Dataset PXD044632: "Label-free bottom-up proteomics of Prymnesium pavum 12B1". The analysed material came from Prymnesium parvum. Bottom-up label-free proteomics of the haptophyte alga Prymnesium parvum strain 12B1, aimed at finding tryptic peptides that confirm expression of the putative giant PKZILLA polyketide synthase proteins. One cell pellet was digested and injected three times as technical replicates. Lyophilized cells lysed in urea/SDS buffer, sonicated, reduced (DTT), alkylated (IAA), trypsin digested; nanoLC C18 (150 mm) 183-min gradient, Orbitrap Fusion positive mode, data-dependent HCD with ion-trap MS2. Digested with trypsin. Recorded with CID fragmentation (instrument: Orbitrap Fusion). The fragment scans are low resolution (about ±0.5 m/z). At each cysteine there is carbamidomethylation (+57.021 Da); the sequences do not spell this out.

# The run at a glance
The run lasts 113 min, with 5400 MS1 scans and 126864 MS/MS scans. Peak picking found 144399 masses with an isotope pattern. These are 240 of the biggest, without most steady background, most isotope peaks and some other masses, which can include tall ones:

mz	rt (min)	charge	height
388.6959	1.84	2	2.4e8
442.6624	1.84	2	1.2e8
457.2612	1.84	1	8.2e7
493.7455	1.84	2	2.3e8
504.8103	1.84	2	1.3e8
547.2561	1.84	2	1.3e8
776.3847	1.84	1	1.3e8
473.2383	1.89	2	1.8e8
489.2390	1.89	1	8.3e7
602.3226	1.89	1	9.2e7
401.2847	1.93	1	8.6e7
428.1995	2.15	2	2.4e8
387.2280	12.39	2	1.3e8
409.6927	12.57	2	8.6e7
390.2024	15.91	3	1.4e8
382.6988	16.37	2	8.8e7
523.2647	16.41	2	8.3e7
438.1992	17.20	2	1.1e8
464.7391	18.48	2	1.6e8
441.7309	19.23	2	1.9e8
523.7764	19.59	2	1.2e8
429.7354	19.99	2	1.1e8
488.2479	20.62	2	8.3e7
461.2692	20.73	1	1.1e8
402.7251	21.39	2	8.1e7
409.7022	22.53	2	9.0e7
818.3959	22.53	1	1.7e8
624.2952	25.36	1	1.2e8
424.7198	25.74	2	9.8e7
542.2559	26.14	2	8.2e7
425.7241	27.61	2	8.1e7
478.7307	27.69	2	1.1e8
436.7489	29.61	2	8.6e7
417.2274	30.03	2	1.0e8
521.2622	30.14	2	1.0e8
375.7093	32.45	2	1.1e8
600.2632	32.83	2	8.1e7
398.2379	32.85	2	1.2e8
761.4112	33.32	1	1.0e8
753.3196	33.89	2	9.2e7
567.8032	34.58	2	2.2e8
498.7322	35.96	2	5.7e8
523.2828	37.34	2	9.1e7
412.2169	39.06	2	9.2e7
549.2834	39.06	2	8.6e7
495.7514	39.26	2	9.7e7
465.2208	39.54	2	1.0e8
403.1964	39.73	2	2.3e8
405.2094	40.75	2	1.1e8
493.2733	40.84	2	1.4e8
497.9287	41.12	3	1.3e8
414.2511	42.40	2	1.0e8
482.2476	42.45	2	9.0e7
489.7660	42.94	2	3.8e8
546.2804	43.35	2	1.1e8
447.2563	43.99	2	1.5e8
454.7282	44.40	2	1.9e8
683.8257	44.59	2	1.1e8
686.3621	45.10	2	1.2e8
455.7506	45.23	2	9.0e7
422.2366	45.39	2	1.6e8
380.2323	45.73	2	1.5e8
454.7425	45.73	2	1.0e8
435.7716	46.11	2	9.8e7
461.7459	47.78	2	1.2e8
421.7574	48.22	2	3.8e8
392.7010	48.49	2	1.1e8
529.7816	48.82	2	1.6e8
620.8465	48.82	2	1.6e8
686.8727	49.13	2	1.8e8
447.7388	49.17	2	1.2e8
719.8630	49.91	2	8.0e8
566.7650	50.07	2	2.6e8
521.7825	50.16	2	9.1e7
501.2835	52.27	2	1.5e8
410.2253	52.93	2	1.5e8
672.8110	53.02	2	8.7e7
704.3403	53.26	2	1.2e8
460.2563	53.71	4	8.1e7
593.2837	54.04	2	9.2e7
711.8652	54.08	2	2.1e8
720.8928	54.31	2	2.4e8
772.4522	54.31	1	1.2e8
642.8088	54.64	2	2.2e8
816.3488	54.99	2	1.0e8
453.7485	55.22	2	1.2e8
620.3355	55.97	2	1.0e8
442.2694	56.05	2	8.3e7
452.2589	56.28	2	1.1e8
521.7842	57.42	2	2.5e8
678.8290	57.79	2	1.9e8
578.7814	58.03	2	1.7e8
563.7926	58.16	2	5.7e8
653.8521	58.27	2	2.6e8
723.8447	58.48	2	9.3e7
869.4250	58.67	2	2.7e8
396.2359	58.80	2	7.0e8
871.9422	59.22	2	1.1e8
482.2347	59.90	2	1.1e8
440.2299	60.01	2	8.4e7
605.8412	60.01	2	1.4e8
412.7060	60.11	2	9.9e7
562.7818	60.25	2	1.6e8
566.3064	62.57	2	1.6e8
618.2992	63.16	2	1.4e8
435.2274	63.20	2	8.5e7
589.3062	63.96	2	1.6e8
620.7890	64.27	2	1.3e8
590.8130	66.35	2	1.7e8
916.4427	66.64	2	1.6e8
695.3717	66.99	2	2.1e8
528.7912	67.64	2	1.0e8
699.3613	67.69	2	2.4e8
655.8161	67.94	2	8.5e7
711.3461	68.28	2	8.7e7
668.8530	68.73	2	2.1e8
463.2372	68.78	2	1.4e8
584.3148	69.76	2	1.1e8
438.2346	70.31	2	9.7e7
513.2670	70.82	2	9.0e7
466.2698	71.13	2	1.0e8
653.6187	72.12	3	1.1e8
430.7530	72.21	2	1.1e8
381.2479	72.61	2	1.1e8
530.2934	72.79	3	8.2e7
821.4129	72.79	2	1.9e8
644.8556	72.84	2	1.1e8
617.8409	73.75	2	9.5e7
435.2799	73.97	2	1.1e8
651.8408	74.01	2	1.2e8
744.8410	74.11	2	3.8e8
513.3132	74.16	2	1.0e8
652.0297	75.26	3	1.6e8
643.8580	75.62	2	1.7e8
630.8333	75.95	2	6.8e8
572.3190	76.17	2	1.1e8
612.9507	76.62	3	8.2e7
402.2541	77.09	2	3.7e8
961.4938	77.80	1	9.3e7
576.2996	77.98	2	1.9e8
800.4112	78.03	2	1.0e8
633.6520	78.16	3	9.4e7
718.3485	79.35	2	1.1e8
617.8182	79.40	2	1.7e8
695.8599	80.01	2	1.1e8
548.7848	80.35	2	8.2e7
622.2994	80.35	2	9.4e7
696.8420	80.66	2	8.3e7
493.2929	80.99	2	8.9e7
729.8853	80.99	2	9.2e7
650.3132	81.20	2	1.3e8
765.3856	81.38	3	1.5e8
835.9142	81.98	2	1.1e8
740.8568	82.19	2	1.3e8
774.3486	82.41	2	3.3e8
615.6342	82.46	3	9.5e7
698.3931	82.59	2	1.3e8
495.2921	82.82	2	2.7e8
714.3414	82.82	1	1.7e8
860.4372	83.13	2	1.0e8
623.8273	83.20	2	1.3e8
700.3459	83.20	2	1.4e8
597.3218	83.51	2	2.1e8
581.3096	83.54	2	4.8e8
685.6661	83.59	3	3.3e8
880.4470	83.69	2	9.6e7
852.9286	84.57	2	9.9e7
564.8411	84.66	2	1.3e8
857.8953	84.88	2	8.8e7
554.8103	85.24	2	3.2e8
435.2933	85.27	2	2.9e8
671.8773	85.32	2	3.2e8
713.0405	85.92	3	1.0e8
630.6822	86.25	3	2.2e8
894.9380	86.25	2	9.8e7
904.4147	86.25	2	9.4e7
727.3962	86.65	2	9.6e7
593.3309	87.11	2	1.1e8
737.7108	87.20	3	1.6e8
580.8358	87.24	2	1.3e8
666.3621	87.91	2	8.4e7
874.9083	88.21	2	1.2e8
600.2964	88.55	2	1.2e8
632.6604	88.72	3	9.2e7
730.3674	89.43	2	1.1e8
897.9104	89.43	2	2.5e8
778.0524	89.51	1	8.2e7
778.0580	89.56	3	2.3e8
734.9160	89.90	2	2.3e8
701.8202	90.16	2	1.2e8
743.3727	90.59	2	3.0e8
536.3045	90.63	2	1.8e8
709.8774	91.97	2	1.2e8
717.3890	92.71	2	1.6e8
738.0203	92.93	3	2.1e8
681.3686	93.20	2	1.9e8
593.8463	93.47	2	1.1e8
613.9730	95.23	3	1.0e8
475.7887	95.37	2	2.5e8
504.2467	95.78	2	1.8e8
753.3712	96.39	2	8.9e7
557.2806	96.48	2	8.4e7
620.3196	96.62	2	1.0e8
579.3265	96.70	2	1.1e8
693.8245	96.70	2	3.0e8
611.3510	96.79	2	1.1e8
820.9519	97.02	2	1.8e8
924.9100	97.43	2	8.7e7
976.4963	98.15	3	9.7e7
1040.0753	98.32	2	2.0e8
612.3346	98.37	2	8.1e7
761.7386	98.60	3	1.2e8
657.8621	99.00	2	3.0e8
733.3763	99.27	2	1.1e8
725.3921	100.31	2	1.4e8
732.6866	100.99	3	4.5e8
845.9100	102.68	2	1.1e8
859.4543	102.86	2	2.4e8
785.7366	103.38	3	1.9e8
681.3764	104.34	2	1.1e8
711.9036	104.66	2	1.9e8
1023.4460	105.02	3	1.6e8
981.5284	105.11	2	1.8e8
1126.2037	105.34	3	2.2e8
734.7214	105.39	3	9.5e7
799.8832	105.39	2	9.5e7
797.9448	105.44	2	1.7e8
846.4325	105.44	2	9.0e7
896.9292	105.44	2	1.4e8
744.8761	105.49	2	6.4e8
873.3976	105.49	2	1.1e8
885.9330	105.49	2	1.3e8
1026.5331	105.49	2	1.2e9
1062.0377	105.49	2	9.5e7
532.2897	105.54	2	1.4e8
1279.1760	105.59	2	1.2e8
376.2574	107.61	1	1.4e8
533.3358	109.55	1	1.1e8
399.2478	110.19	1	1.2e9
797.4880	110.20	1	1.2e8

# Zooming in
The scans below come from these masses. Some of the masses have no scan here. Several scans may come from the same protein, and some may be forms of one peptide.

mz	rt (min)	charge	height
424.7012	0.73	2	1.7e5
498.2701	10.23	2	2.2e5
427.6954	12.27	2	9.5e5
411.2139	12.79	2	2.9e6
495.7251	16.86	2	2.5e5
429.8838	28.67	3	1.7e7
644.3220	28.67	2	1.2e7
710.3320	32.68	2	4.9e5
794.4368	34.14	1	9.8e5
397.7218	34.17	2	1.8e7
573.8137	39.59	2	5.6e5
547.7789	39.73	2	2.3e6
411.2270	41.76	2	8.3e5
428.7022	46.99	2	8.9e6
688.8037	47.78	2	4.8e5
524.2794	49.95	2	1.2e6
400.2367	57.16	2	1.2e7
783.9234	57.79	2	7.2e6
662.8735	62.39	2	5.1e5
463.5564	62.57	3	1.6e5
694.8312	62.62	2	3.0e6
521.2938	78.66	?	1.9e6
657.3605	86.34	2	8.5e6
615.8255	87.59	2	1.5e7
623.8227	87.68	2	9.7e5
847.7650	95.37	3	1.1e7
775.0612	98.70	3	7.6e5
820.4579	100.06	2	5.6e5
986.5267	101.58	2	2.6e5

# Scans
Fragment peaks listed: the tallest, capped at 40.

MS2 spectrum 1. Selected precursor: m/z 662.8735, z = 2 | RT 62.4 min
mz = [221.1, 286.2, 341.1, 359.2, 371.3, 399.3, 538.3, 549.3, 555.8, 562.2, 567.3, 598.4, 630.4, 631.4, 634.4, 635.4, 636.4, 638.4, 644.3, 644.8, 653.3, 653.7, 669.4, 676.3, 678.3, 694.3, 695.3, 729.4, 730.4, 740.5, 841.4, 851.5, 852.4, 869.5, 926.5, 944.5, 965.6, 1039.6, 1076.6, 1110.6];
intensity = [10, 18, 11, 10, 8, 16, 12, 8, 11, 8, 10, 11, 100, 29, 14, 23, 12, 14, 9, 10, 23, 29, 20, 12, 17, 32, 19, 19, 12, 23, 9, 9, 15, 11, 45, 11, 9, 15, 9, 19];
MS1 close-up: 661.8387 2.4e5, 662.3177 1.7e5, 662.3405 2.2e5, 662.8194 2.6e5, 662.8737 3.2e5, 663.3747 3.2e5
Assignment: TIAIGEAPVTGAPK [0.99]
Peaks accounted for:
  286.2 b3
  371.3 a4
  399.3 b4
  555.8 y12++
  567.3 b6-H2O
  638.4 b7-H2O
  669.4 y7
  740.5 y8
  851.5 y9-H2O
  852.4 b9 or y9-NH3
  869.5 y9
  926.5 y10
  1039.6 y11
  1110.6 y12

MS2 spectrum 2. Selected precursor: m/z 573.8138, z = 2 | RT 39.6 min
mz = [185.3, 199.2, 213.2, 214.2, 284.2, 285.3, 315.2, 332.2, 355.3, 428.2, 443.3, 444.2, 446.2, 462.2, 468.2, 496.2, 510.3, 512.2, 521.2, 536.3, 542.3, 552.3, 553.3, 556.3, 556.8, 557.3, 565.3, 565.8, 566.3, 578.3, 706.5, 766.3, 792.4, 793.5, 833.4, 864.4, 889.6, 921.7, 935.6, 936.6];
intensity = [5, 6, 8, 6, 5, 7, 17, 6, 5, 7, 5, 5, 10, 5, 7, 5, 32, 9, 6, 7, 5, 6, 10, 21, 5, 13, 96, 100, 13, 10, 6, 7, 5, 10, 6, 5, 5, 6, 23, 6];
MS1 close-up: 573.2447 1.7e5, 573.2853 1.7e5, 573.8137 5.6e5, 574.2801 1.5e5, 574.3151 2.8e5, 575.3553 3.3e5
Assignment: VLAASQPYAAR [0.90]
Peaks accounted for:
  185.3 a2
  213.2 b2
  284.2 b3
  355.3 b4
  462.2 y4-H2O
  552.3 b6-H2O
  553.3 b6-NH3
  565.3 prec-H2O++
  565.8 prec-NH3++
  792.4 y7

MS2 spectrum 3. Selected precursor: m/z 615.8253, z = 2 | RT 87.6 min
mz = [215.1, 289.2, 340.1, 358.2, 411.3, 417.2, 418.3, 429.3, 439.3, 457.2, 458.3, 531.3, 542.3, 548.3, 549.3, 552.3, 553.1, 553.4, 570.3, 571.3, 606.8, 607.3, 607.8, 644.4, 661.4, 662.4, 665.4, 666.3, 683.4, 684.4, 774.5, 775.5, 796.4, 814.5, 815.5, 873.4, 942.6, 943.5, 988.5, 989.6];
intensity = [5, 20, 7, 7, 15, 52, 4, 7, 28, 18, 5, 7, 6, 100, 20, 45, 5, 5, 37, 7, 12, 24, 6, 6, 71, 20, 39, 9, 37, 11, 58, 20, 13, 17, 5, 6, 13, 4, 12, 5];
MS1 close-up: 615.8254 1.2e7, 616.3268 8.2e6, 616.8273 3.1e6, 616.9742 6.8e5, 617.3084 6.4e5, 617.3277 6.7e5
Assignment: ELDVLLMQNR [0.99]
Peaks accounted for:
  215.1 a2
  289.2 y2
  340.1 b3-H2O
  358.2 b3
  417.2 y3
  418.3 y3 isotope
  429.3 a4
  439.3 b4-H2O
  457.2 b4
  458.3 b4 isotope
  531.3 y4-NH3
  548.3 y4
  549.3 y4 isotope
  552.3 b5-H2O
  570.3 b5
  571.3 b5 isotope
  606.8 prec-H2O++
  644.4 y5-NH3
  661.4 y5
  662.4 y5 isotope
  665.4 b6-H2O
  666.3 b6-H2O isotope
  683.4 b6
  684.4 b6 isotope
  774.5 y6
  775.5 y6 isotope
  796.4 b7-H2O
  814.5 b7
  815.5 b7 isotope
  873.4 y7
  942.6 b8
  943.5 b8 isotope
  988.5 y8
  989.6 y8 isotope

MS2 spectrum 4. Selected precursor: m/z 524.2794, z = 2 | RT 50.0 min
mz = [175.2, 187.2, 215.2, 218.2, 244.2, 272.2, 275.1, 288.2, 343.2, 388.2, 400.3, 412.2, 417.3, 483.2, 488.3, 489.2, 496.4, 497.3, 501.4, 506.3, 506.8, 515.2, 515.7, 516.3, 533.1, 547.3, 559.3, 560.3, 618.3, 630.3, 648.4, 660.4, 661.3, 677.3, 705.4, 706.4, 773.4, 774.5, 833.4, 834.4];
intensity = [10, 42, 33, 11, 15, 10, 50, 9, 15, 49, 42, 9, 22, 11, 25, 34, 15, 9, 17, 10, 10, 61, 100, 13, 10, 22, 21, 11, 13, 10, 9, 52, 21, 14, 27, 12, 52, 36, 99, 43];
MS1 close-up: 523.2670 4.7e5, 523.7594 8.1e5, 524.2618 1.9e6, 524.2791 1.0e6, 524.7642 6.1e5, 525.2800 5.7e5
Assignment: TIGASAFPQR [0.99]
Peaks accounted for:
  175.2 y1
  187.2 a2
  215.2 b2
  244.2 a3
  272.2 b3
  343.2 b4
  400.3 y3
  412.2 b5-H2O
  417.3 y8++
  501.4 b6
  515.2 prec-H2O++
  547.3 y4
  618.3 y5
  630.3 b7-H2O
  648.4 b7
  705.4 y6
  706.4 y6 isotope
  833.4 y8
  834.4 y8 isotope

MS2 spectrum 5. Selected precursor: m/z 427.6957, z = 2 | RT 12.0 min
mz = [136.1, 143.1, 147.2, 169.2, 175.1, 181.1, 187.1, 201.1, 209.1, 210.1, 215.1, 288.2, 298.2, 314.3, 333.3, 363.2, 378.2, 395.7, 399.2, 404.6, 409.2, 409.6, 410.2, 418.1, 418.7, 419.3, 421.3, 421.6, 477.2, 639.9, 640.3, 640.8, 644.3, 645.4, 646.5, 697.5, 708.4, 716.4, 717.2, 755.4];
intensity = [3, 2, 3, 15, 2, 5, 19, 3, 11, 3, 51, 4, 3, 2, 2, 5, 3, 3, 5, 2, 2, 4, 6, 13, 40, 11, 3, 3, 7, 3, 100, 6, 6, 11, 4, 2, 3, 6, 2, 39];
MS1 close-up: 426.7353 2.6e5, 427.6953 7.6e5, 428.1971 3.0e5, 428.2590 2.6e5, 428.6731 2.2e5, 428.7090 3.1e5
Assignment: VDYNSEK [0.99]
Peaks accounted for:
  136.1 Imm-Y
  147.2 y1
  187.1 a2
  215.1 b2
  363.2 y3
  378.2 b3
  418.7 prec-H2O++
  477.2 y4
  640.3 y5
  708.4 b6
  755.4 y6

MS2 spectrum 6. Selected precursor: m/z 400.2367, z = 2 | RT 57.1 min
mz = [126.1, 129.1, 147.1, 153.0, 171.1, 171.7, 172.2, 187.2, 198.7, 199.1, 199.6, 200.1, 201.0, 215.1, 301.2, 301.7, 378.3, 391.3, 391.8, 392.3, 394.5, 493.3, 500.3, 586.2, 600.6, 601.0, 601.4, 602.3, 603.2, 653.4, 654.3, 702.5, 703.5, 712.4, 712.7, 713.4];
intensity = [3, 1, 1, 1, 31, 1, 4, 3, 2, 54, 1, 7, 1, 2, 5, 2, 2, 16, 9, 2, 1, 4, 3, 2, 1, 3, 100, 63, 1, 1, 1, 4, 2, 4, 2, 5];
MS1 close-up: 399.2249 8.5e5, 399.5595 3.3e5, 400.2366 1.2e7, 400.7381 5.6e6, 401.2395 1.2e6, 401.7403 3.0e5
Assignment: PTPLPFK [0.95]
Peaks accounted for:
  147.1 y1
  171.1 a2
  199.1 b2
  301.2 y5++
  601.4 y5
  653.4 b6
  702.5 y6

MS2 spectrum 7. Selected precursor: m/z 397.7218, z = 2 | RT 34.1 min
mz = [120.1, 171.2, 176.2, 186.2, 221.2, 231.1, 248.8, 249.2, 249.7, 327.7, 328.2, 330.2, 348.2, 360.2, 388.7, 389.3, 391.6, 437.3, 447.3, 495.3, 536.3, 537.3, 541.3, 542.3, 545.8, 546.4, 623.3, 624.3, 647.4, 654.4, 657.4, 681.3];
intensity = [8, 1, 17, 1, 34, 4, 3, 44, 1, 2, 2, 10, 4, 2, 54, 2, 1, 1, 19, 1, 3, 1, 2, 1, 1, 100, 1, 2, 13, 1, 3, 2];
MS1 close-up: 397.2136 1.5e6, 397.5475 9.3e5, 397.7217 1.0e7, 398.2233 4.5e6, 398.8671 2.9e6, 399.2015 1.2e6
Assignment: FTVSNVK [0.99]
Peaks accounted for:
  221.2 a2
  231.1 b2-H2O
  249.2 b2
  330.2 b3-H2O
  348.2 b3
  360.2 y3
  388.7 prec-H2O++
  447.3 y4
  546.4 y5
  647.4 y6

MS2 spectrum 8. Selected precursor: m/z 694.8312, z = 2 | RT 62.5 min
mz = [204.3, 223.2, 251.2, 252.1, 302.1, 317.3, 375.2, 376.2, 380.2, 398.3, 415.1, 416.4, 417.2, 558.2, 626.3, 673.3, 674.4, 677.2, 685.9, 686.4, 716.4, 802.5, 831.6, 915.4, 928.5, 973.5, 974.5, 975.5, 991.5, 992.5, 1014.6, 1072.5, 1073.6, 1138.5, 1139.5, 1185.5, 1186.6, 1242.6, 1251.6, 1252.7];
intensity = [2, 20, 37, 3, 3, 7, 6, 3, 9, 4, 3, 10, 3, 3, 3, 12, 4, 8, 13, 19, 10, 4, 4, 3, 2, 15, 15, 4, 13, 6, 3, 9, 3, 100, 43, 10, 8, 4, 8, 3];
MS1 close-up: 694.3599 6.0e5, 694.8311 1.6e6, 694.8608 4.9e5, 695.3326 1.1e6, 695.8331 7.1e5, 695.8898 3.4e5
Assignment: HIFCDANDVLGK [0.99]
Peaks accounted for:
  204.3 y2
  223.2 a2
  251.2 b2
  317.3 y3
  380.2 b3-H2O
  416.4 y4 or y8++
  558.2 b4
  626.3 y11++
  673.3 b5
  674.4 b5 isotope
  685.9 prec-H2O++
  716.4 y7
  831.6 y8
  973.5 b8 or y9-H2O
  991.5 y9
  992.5 y9 isotope
  1072.5 b9
  1073.6 b9 isotope
  1138.5 y10
  1139.5 y10 isotope
  1185.5 b10
  1186.6 b10 isotope
  1242.6 b11
  1251.6 y11
  1252.7 y11 isotope

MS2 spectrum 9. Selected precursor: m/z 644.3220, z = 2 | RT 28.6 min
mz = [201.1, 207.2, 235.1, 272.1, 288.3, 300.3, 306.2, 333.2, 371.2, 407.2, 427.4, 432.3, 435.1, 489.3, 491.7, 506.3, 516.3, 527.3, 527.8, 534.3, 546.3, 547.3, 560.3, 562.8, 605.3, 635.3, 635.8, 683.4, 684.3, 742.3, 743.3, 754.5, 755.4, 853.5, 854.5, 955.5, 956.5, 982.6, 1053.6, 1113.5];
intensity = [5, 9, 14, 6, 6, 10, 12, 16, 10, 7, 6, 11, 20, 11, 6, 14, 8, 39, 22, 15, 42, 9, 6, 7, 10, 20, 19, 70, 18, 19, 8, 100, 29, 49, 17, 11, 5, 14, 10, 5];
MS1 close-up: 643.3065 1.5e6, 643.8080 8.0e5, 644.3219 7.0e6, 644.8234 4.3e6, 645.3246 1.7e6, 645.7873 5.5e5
Assignment: YAAEVAHNVSAR [0.99]
Peaks accounted for:
  207.2 a2
  235.1 b2
  288.3 b3-H2O
  306.2 b3
  333.2 y3
  407.2 a4
  427.4 y8++
  432.3 y4
  435.1 b4
  491.7 y9++
  506.3 a5
  516.3 b5-H2O
  527.3 y10++
  534.3 b5
  546.3 y5
  547.3 y5 isotope
  562.8 y11++
  605.3 b6
  635.3 prec-H2O++
  683.4 y6
  684.3 y6 isotope
  742.3 b7
  743.3 b7 isotope
  754.5 y7
  755.4 y7 isotope
  853.5 y8
  854.5 y8 isotope
  955.5 b9
  956.5 b9 isotope
  982.6 y9
  1053.6 y10
  1113.5 b11

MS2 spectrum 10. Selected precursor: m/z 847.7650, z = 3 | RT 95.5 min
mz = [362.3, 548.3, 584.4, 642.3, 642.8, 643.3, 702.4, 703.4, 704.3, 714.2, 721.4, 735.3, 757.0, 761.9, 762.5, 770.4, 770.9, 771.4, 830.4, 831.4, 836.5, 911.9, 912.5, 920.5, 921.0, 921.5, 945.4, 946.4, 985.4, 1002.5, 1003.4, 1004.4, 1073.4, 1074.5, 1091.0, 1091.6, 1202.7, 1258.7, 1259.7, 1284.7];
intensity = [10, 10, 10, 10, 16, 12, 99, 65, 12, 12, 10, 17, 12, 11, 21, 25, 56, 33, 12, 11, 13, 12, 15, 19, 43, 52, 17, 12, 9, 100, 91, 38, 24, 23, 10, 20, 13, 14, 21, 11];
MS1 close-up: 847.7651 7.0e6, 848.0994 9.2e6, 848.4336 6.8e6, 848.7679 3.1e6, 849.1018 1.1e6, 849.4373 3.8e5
Assignment: EPAFAEPCLALLVGACAAPLDSLR [0.40]; alternatively GPM(+15.99)AIALCADGALLVADADNRRVR [0.20]
Different peptides fit this precursor.
Peaks accounted for under the best match:
  714.2 a7
  735.3 b14++
  770.4 b15++
  771.4 y7
  912.5 b18-H2O++
  921.5 b18++
  985.4 y9-NH3
  1002.5 y9
  1073.4 y10

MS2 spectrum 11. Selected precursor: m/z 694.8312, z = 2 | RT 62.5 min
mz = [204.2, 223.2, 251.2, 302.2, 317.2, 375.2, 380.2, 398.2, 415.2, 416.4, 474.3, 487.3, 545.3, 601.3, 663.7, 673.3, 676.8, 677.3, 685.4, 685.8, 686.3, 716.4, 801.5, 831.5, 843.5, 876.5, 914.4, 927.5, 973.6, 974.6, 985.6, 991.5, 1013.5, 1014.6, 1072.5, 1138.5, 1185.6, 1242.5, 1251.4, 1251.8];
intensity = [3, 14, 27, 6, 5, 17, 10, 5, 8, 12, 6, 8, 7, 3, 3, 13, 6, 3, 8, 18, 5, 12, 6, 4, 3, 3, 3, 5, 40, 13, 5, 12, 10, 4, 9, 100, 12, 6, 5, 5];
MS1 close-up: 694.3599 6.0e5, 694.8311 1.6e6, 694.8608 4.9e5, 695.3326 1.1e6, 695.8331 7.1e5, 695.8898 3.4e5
The same precursor as scan 8 and at about the same time. The peaks in common include scan 8's b10, b11, y2, y3, y7, y8, y9 and y10.
Assignment: HIFCDANDVLGK [0.99]
Peaks accounted for:
  204.2 y2
  223.2 a2
  251.2 b2
  317.2 y3
  380.2 b3-H2O
  416.4 y4 or y8++
  673.3 b5
  685.8 prec-H2O++
  716.4 y7
  831.5 y8
  973.6 b8
  974.6 b8 isotope
  991.5 y9
  1072.5 b9
  1138.5 y10
  1185.6 b10
  1242.5 b11

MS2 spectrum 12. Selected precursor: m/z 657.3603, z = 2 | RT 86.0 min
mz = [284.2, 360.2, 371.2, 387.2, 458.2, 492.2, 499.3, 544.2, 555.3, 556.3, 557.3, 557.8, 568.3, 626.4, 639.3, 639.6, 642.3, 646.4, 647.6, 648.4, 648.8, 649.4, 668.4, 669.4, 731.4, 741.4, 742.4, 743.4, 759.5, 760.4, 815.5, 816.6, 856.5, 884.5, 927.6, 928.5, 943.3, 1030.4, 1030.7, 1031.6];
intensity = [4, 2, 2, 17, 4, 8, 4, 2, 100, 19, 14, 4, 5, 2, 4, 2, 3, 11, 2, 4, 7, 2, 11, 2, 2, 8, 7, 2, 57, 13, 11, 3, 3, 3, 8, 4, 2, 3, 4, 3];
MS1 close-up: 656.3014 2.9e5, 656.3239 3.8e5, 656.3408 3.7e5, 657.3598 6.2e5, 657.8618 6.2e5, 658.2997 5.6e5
Assignment: ALVSQFIPAPDR [0.99]
Peaks accounted for:
  284.2 b3
  387.2 y3
  458.2 y4
  499.3 b5
  555.3 y5
  556.3 y5 isotope
  646.4 b6
  648.4 prec-H2O++
  668.4 y6
  669.4 y6 isotope
  741.4 b7-H2O
  759.5 b7
  760.4 b7 isotope
  815.5 y7
  816.6 y7 isotope
  856.5 b8
  927.6 b9
  928.5 b9 isotope

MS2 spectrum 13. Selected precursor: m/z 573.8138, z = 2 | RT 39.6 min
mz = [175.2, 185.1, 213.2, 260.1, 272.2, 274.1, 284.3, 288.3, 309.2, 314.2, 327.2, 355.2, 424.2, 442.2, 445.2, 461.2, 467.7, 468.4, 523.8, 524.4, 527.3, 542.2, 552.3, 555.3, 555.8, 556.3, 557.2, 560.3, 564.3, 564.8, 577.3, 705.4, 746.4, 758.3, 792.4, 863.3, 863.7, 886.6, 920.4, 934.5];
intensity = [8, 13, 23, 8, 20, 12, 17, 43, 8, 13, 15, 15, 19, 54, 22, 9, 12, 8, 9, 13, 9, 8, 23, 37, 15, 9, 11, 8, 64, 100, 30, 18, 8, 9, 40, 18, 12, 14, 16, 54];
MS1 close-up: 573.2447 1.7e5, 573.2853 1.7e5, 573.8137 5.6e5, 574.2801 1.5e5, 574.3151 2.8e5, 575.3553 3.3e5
Same precursor as scan 2 and at about the same time. Recurring here: that scan's b2, b3, b4 and y7.
Assignment: VLAASQPYAAR [0.99]
Peaks accounted for:
  175.2 y1
  185.1 a2
  213.2 b2
  284.3 b3
  327.2 a4
  355.2 b4
  424.2 b5-H2O
  442.2 b5
  467.7 y9++
  524.4 y10++
  552.3 b6-H2O
  560.3 y5-NH3
  564.8 prec-H2O++
  577.3 y5
  705.4 y6
  792.4 y7
  934.5 y9

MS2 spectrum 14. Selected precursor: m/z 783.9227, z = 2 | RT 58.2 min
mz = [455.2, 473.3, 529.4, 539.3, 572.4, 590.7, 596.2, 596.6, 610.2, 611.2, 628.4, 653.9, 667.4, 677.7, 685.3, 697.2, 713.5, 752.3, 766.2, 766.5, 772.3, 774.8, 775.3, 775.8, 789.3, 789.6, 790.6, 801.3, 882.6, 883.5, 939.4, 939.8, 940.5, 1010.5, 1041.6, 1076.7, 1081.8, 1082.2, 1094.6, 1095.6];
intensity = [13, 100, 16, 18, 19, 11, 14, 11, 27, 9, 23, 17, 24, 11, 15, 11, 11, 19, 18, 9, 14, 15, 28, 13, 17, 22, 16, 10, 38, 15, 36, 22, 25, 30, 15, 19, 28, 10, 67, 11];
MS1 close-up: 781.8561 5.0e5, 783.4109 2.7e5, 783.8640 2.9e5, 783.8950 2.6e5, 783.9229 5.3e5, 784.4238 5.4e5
Assignment: EGTVVAAGPGGVVPATGK [0.90]
Peaks accounted for:
  473.3 y5
  529.4 a6
  539.3 b6-H2O
  572.4 y6
  610.2 b7-H2O
  611.2 b7-H2O isotope
  628.4 b7
  667.4 b8-H2O
  685.3 b8
  774.8 prec-H2O++
  882.6 y10
  883.5 y10 isotope
  939.4 y11
  1010.5 y12
  1076.7 b13-H2O
  1081.8 y13
  1094.6 b13
  1095.6 b13 isotope

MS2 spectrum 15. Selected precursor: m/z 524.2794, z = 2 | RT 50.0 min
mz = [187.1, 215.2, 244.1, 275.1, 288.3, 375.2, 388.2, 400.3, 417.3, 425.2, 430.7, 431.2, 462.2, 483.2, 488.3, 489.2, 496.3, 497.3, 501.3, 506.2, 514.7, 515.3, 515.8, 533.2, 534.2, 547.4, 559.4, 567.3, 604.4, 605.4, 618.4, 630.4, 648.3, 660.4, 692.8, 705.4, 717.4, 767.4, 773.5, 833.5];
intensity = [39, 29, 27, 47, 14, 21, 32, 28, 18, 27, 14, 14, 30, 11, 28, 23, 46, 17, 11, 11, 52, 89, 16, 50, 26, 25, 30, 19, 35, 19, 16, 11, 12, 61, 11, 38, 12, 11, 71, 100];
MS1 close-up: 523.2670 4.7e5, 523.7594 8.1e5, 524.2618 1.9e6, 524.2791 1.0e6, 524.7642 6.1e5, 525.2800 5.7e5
The same precursor as scan 4 and at about the same time. The peaks in common include that scan's b6, b7, y3, y4, y5, y6, y8 and y8++.
Assignment: TIGASAFPQR [0.99]
Peaks accounted for:
  187.1 a2
  215.2 b2
  244.1 a3
  400.3 y3
  417.3 y8++
  483.2 b6-H2O
  501.3 b6
  515.3 prec-H2O++
  547.4 y4
  618.4 y5
  630.4 b7-H2O
  648.3 b7
  705.4 y6
  717.4 a8
  833.5 y8

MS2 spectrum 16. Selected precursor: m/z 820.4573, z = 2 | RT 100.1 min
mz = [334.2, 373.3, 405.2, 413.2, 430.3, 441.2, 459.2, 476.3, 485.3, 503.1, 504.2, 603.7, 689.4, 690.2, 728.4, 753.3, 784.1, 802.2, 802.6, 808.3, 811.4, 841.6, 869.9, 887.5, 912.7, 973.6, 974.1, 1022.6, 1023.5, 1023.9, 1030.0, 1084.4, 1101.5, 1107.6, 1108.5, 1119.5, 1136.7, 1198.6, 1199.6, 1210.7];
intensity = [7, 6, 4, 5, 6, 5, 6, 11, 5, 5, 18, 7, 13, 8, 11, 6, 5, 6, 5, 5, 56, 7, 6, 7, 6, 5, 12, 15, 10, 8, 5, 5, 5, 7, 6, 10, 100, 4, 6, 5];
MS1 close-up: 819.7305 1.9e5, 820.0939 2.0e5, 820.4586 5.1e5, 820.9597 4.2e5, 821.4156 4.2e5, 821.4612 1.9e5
Assignment: FGEAVPVVLGQLGPTR [0.90]
Peaks accounted for:
  334.2 b3
  373.3 y3
  405.2 b4
  413.2 y4-NH3
  430.3 y4
  476.3 a5
  504.2 b5
  728.4 y7
  811.4 prec-H2O++
  841.6 y8
  912.7 b9
  1022.6 y10-NH3
  1023.5 y10-NH3 isotope
  1136.7 y11
  1210.7 b12

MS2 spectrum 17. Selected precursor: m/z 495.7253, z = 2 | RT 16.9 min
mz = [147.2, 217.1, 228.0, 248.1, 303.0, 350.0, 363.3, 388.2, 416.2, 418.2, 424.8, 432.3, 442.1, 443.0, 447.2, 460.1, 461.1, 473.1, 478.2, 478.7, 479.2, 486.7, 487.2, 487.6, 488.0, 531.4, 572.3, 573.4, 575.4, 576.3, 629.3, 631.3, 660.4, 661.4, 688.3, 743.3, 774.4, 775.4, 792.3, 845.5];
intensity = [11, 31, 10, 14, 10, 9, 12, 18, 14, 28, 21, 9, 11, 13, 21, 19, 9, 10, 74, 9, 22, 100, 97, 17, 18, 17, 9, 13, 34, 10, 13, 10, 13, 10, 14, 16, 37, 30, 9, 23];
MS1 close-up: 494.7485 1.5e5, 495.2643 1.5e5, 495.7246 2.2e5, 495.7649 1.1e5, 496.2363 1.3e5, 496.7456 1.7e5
Assignment: TDNELNER [0.99]
Peaks accounted for:
  217.1 b2
  418.2 y3
  442.1 b4-H2O
  460.1 b4
  486.7 prec-H2O++
  531.4 y4
  573.4 b5
  660.4 y5
  774.4 y6

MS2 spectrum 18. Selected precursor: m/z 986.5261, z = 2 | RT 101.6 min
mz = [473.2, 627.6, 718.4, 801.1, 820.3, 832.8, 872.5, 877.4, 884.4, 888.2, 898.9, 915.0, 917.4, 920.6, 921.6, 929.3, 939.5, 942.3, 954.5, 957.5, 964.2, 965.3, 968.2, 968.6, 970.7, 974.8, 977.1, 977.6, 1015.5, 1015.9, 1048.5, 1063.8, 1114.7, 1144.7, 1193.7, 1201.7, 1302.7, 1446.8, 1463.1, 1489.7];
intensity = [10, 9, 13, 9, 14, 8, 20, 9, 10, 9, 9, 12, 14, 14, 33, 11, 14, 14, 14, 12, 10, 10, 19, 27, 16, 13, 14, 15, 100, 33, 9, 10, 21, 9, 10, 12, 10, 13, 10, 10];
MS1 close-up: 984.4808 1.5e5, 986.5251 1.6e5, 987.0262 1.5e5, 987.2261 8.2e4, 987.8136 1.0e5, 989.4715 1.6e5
Assignment: LLDALGSTSVPTVQAALCR [0.90]
Peaks accounted for:
  718.4 y6
  939.5 b10-H2O
  957.5 b10
  977.6 prec-H2O++
  1015.5 y9
  1114.7 y10
  1201.7 y11
  1302.7 y12
  1446.8 y14

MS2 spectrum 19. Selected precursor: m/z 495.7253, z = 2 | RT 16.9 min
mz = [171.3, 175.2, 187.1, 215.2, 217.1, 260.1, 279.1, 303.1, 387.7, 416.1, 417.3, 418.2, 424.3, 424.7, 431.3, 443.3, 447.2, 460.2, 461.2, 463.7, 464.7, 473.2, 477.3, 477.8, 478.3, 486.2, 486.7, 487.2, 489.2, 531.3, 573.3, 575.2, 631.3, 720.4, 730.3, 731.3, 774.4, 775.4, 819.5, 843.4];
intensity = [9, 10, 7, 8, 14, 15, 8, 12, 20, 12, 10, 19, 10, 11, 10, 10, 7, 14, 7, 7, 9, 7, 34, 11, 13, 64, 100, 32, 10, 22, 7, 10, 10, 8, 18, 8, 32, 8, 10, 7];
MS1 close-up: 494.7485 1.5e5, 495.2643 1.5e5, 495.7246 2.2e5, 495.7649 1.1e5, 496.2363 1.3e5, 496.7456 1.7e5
The same precursor as scan 17 and at about the same time. The peaks in common include scan 17's b2, b4, b5, y3, y4 and y6.
Assignment: TDNELNER [0.90]
Peaks accounted for:
  175.2 y1
  217.1 b2
  303.1 a3
  387.7 y6++
  418.2 y3
  460.2 b4
  486.7 prec-H2O++
  531.3 y4
  573.3 b5
  774.4 y6
  775.4 y6 isotope

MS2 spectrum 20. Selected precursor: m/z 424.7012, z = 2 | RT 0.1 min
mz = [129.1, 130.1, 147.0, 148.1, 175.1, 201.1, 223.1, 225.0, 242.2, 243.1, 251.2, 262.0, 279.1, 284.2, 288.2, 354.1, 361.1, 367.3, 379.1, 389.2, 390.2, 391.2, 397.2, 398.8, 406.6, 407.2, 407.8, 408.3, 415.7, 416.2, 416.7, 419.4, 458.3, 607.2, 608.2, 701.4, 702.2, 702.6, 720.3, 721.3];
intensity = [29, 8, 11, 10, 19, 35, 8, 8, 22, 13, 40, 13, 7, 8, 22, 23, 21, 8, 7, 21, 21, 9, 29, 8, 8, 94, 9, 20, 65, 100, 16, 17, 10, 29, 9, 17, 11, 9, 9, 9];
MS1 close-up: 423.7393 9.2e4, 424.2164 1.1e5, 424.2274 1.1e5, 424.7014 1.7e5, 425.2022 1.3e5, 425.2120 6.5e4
Assignment: LKSEENE [0.95]
Peaks accounted for:
  148.1 y1
  242.2 b2
  262.0 y2
  391.2 y3
  415.7 prec-H2O++
  458.3 b4
  607.2 y5
  608.2 y5 isotope
  701.4 b6

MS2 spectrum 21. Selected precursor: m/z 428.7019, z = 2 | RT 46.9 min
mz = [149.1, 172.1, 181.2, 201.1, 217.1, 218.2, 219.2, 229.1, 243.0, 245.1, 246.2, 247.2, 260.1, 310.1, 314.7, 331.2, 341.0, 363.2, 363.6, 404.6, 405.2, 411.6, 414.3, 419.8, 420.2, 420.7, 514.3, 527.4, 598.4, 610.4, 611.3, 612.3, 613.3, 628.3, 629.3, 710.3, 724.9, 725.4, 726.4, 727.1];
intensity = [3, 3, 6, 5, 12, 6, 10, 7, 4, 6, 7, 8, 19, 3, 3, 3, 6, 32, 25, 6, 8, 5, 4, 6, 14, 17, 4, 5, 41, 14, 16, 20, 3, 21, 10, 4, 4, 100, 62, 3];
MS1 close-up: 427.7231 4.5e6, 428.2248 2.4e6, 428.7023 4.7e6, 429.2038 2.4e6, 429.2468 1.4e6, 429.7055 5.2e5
Assignment: MPNGFYK [0.99]
Peaks accounted for:
  201.1 a2
  229.1 b2
  310.1 y2
  314.7 y5++
  363.2 y6++
  419.8 prec-H2O++
  514.3 y4
  610.4 y5-H2O
  611.3 y5-NH3
  628.3 y5
  629.3 y5 isotope
  710.3 b6
  725.4 y6
  726.4 y6 isotope

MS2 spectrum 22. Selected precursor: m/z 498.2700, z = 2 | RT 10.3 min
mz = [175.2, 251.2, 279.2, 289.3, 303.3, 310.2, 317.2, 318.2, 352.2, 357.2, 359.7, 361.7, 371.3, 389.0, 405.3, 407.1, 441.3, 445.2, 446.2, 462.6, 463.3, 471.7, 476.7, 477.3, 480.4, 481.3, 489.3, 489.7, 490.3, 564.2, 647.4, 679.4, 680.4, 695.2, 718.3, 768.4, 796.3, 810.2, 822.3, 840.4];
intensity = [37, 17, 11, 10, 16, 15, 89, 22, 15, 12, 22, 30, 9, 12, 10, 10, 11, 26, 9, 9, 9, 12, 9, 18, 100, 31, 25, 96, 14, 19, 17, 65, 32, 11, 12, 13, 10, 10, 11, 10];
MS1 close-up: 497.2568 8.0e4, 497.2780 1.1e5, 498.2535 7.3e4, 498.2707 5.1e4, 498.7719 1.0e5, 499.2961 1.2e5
Assignment: RAPAAPDAAR [0.90]
Peaks accounted for:
  175.2 y1
  317.2 y3
  489.7 prec-H2O++
  679.4 b7
  680.4 b7 isotope
  768.4 y8

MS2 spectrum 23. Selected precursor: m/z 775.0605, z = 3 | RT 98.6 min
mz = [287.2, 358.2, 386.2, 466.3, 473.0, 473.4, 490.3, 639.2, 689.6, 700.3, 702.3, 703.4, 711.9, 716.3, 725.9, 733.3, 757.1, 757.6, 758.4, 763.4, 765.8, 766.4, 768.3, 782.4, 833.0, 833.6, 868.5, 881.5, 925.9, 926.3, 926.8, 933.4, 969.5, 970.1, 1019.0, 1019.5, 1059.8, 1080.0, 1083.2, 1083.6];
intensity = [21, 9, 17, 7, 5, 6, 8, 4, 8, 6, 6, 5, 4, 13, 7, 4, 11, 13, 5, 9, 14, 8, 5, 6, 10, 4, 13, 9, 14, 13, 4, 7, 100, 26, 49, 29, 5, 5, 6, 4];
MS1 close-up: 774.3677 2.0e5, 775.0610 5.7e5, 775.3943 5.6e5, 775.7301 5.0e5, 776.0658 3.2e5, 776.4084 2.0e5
Assignment: TGQVSDAELDTYQALM(+15.99)LVKPK [0.90]
Peaks accounted for:
  287.2 b3
  358.2 a4
  386.2 b4
  473.4 b5
  711.9 y12++
  833.0 y14++
  868.5 y15++
  925.9 y16++
  969.5 y17++
  1019.0 y18++
  1080.0 b20-H2O++
  1083.2 y19++

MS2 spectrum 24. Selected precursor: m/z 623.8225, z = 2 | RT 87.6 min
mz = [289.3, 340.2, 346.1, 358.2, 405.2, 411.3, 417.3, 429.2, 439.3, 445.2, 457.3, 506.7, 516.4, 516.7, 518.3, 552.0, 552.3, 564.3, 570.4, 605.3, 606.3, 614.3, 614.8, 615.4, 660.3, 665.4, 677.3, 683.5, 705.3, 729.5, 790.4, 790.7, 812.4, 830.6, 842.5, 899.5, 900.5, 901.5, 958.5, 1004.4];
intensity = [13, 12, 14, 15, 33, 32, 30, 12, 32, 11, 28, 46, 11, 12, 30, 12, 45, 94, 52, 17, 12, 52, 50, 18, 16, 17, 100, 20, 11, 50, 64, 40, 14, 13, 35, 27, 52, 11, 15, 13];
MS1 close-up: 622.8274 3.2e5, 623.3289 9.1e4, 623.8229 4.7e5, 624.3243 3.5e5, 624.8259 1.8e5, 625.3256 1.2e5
Relative to scan 3, this peptide measures about 15.99 Da heavier. Recurring here: that scan's b3, b4, b5, b6, y2 and y3. Shifted by that mass: scan 3's b7 to 830.6, b8 to 958.5, y4 to 564.3, y5 to 677.3, y6 to 790.4.
Assignment: ELDVLLM(+15.99)QNR [0.99]
Peaks accounted for:
  289.3 y2
  340.2 b3-H2O
  358.2 b3
  417.3 y3
  429.2 a4
  439.3 b4-H2O
  457.3 b4
  552.3 b5-H2O
  564.3 y4
  570.4 b5
  614.8 prec-H2O++
  660.3 y5-NH3
  665.4 b6-H2O
  677.3 y5
  683.5 b6
  790.4 y6
  812.4 b7-H2O
  830.6 b7
  958.5 b8
  1004.4 y8

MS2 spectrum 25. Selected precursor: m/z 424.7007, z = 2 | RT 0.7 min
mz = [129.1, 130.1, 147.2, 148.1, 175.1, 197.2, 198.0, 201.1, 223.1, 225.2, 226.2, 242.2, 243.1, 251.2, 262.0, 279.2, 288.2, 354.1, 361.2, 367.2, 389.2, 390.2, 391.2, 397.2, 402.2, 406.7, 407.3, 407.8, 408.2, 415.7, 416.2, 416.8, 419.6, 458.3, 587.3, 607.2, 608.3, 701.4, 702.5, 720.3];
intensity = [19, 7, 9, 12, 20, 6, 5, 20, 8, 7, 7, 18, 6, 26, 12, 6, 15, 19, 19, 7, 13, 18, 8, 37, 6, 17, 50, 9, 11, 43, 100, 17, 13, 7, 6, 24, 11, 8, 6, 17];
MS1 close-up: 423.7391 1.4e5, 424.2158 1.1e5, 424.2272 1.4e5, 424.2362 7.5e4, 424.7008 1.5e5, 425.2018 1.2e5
The same precursor as scan 20. The peaks in common include that scan's b2, b4, b6, y1, y2 and y5.
Assignment: LKSEENE [0.95]
Peaks accounted for:
  148.1 y1
  225.2 b2-NH3
  242.2 b2
  262.0 y2
  415.7 prec-H2O++
  458.3 b4
  587.3 b5
  607.2 y5
  608.3 y5 isotope
  701.4 b6

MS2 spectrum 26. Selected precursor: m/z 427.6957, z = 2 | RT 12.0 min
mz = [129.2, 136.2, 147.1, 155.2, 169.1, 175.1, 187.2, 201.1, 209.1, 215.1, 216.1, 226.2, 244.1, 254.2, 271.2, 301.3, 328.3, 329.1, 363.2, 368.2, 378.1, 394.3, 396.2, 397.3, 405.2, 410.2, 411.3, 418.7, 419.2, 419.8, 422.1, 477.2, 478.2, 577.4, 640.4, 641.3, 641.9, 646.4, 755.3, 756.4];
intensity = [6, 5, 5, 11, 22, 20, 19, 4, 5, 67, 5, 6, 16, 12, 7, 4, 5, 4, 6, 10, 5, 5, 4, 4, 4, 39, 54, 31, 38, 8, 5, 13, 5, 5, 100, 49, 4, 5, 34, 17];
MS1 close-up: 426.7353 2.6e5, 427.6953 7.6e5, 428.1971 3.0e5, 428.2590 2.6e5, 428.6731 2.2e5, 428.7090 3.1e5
Same precursor as scan 5 and at about the same time. The peaks in common include that scan's b2, b3, y1, y3, y4, y5 and y6.
Assignment: VDYNSEK [0.99]
Peaks accounted for:
  129.2 y1-H2O
  136.2 Imm-Y
  147.1 y1
  187.2 a2
  215.1 b2
  363.2 y3
  378.1 b3
  419.2 prec-H2O++
  477.2 y4
  478.2 y4 isotope
  640.4 y5
  641.3 y5 isotope
  755.3 y6
  756.4 y6 isotope

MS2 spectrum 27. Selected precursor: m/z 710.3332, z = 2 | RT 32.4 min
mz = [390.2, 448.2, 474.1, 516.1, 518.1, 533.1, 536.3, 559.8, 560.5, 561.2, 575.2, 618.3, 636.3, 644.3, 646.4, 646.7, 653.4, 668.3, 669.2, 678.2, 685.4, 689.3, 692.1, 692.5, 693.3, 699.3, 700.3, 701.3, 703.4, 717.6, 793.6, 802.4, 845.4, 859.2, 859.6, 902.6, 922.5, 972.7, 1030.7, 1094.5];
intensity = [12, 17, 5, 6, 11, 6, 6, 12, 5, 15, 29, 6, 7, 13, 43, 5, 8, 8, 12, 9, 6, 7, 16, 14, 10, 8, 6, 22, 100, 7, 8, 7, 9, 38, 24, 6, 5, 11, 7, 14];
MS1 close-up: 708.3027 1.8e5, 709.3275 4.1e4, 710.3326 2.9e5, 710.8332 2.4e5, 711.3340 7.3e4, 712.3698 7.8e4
Assignment: no peptide assigned

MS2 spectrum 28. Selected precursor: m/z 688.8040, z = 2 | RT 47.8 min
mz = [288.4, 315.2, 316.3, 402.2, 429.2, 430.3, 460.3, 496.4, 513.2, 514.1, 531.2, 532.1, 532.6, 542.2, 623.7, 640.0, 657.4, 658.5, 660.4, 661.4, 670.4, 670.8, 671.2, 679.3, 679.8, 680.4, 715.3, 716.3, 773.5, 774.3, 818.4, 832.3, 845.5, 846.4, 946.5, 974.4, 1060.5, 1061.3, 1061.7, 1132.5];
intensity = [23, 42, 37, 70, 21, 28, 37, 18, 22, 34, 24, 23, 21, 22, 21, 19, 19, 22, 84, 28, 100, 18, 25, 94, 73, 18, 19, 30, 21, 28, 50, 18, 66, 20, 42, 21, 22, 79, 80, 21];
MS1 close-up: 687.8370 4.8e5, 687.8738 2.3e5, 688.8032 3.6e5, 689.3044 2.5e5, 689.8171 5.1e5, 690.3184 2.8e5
Assignment: WEGGESADEVAAR [0.99]
Peaks accounted for:
  288.4 a2
  430.3 b4
  531.2 a5 or y11++
  660.4 y6
  661.4 y6 isotope
  679.8 prec-H2O++
  818.4 y8
  832.3 b8
  1060.5 b10
  1061.7 y11

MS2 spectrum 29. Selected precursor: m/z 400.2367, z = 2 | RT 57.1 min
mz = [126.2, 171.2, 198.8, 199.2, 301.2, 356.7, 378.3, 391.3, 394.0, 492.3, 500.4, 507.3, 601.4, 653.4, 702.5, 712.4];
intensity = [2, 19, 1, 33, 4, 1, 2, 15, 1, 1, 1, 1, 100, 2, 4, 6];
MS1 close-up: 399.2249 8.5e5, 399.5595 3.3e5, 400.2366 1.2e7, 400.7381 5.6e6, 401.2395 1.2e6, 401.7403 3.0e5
Same precursor as scan 6 and at about the same time. Recurring here: that scan's b2, b6, y5, y5++ and y6.
Assignment: PTPLPFK [0.99]
Peaks accounted for:
  171.2 a2
  199.2 b2
  301.2 y5++
  601.4 y5
  653.4 b6
  702.5 y6

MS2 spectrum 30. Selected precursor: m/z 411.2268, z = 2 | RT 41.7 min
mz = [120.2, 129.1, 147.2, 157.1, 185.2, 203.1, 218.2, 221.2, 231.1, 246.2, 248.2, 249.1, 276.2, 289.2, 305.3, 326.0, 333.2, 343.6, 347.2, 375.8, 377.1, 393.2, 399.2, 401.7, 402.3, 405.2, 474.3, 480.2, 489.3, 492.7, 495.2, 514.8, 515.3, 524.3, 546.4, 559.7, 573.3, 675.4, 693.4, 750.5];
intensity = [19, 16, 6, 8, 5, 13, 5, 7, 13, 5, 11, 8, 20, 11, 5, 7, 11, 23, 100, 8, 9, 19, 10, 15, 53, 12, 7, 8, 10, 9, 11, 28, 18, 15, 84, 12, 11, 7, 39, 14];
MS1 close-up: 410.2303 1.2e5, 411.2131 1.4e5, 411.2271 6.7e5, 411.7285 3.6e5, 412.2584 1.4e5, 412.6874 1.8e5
Assignment: AGFGSIAAK [0.99]
Peaks accounted for:
  120.2 Imm-F
  129.1 b2
  147.2 y1
  218.2 y2
  248.2 a3
  276.2 b3
  289.2 y3
  305.3 a4
  333.2 b4
  347.2 y7++
  375.8 y8++
  489.3 y5
  515.3 b6-H2O
  546.4 y6
  693.4 y7
  750.5 y8

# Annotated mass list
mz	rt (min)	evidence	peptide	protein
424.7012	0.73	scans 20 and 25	LKSEENE	60S ribosomal protein L32 (A0AB34ICY6)
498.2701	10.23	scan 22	RAPAAPDAAR	WW domain-containing protein (A0AB34JDW2)
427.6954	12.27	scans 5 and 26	VDYNSEK	20 kDa chaperonin, chloroplastic (A0AB34IG45)
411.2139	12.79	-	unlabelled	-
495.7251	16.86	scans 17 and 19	TDNELNER	Phosphoglycerate mutase (2,3-diphosphoglycerate-dependent) (A0AB34IVY1)
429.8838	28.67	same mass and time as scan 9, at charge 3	YAAEVAHNVSAR	60S ribosomal protein L32 (A0AB34ICY6)
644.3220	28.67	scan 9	YAAEVAHNVSAR	60S ribosomal protein L32 (A0AB34ICY6)
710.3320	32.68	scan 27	unlabelled	-
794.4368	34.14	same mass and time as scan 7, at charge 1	FTVSNVK	60S ribosomal protein L32 (A0AB34ICY6)
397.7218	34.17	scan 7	FTVSNVK	60S ribosomal protein L32 (A0AB34ICY6)
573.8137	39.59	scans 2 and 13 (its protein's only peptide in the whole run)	VLAASQPYAAR	Uncharacterized protein (A0AB34JUC0) (rests on one peptide)
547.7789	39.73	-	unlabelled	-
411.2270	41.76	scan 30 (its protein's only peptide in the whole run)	AGFGSIAAK	Ribosomal RNA-processing protein 8 (A0AB34IR33) (rests on one peptide)
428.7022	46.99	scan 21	MPNGFYK	60S ribosomal protein L32 (A0AB34ICY6)
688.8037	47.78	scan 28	WEGGESADEVAAR	Phosphoglycerate mutase (2,3-diphosphoglycerate-dependent) (A0AB34IVY1)
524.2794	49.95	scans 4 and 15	TIGASAFPQR	Saposin B-type domain-containing protein (A0AB34KA52)
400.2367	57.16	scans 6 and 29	PTPLPFK	60S ribosomal protein L32 (A0AB34ICY6)
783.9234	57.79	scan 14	EGTVVAAGPGGVVPATGK	20 kDa chaperonin, chloroplastic (A0AB34IG45)
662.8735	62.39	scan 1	TIAIGEAPVTGAPK	Peptidylamidoglycolate lyase (A0AB34JYA8)
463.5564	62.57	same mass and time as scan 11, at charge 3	HIFCDANDVLGK	20 kDa chaperonin, chloroplastic (A0AB34IG45)
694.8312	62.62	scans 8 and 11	HIFCDANDVLGK	20 kDa chaperonin, chloroplastic (A0AB34IG45)
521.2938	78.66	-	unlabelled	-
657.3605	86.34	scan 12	ALVSQFIPAPDR	20 kDa chaperonin, chloroplastic (A0AB34IG45)
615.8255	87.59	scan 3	ELDVLLMQNR	60S ribosomal protein L32 (A0AB34ICY6)
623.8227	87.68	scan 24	ELDVLLM(+15.99)QNR	60S ribosomal protein L32 (A0AB34ICY6)
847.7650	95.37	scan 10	EPAFAEPCLALLVGACAAPLDSLR (only a guess)	-
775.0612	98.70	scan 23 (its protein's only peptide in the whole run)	TGQVSDAELDTYQALM(+15.99)LVKPK	50S ribosomal protein L35 (A0AB34J5F9) (rests on one peptide)
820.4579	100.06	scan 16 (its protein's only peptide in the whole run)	FGEAVPVVLGQLGPTR	Amino acid transporter transmembrane domain-containing protein (A0AB34IHU4) (rests on one peptide)
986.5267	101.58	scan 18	LLDALGSTSVPTVQAALCR	WW domain-containing protein (A0AB34JDW2)

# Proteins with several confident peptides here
- Scans 3, 6, 7, 9, 20, 21, 24, 25 and 29: 6 peptides of 60S ribosomal protein L32 (AB1Y20_016503, A0AB34ICY6). These scans cover residues 2-8, 68-91, 93-104 and 127-133 of its 133 residues.
- Scans 5, 8, 11, 12, 14 and 26: 4 peptides of 20 kDa chaperonin, chloroplastic (AB1Y20_011501, A0AB34IG45). These scans cover residues 96-113, 135-153 and 159-170 of its 256 residues.
- Scans 17, 19 and 28: 2 peptides of Phosphoglycerate mutase (2,3-diphosphoglycerate-dependent) (AB1Y20_008215, A0AB34IVY1). These scans cover residues 76-83 and 168-180 of its 262 residues.
- Scans 18 and 22: 2 peptides of WW domain-containing protein (AB1Y20_023144, A0AB34JDW2). These scans cover residues 277-295 and 994-1003 of its 1145 residues.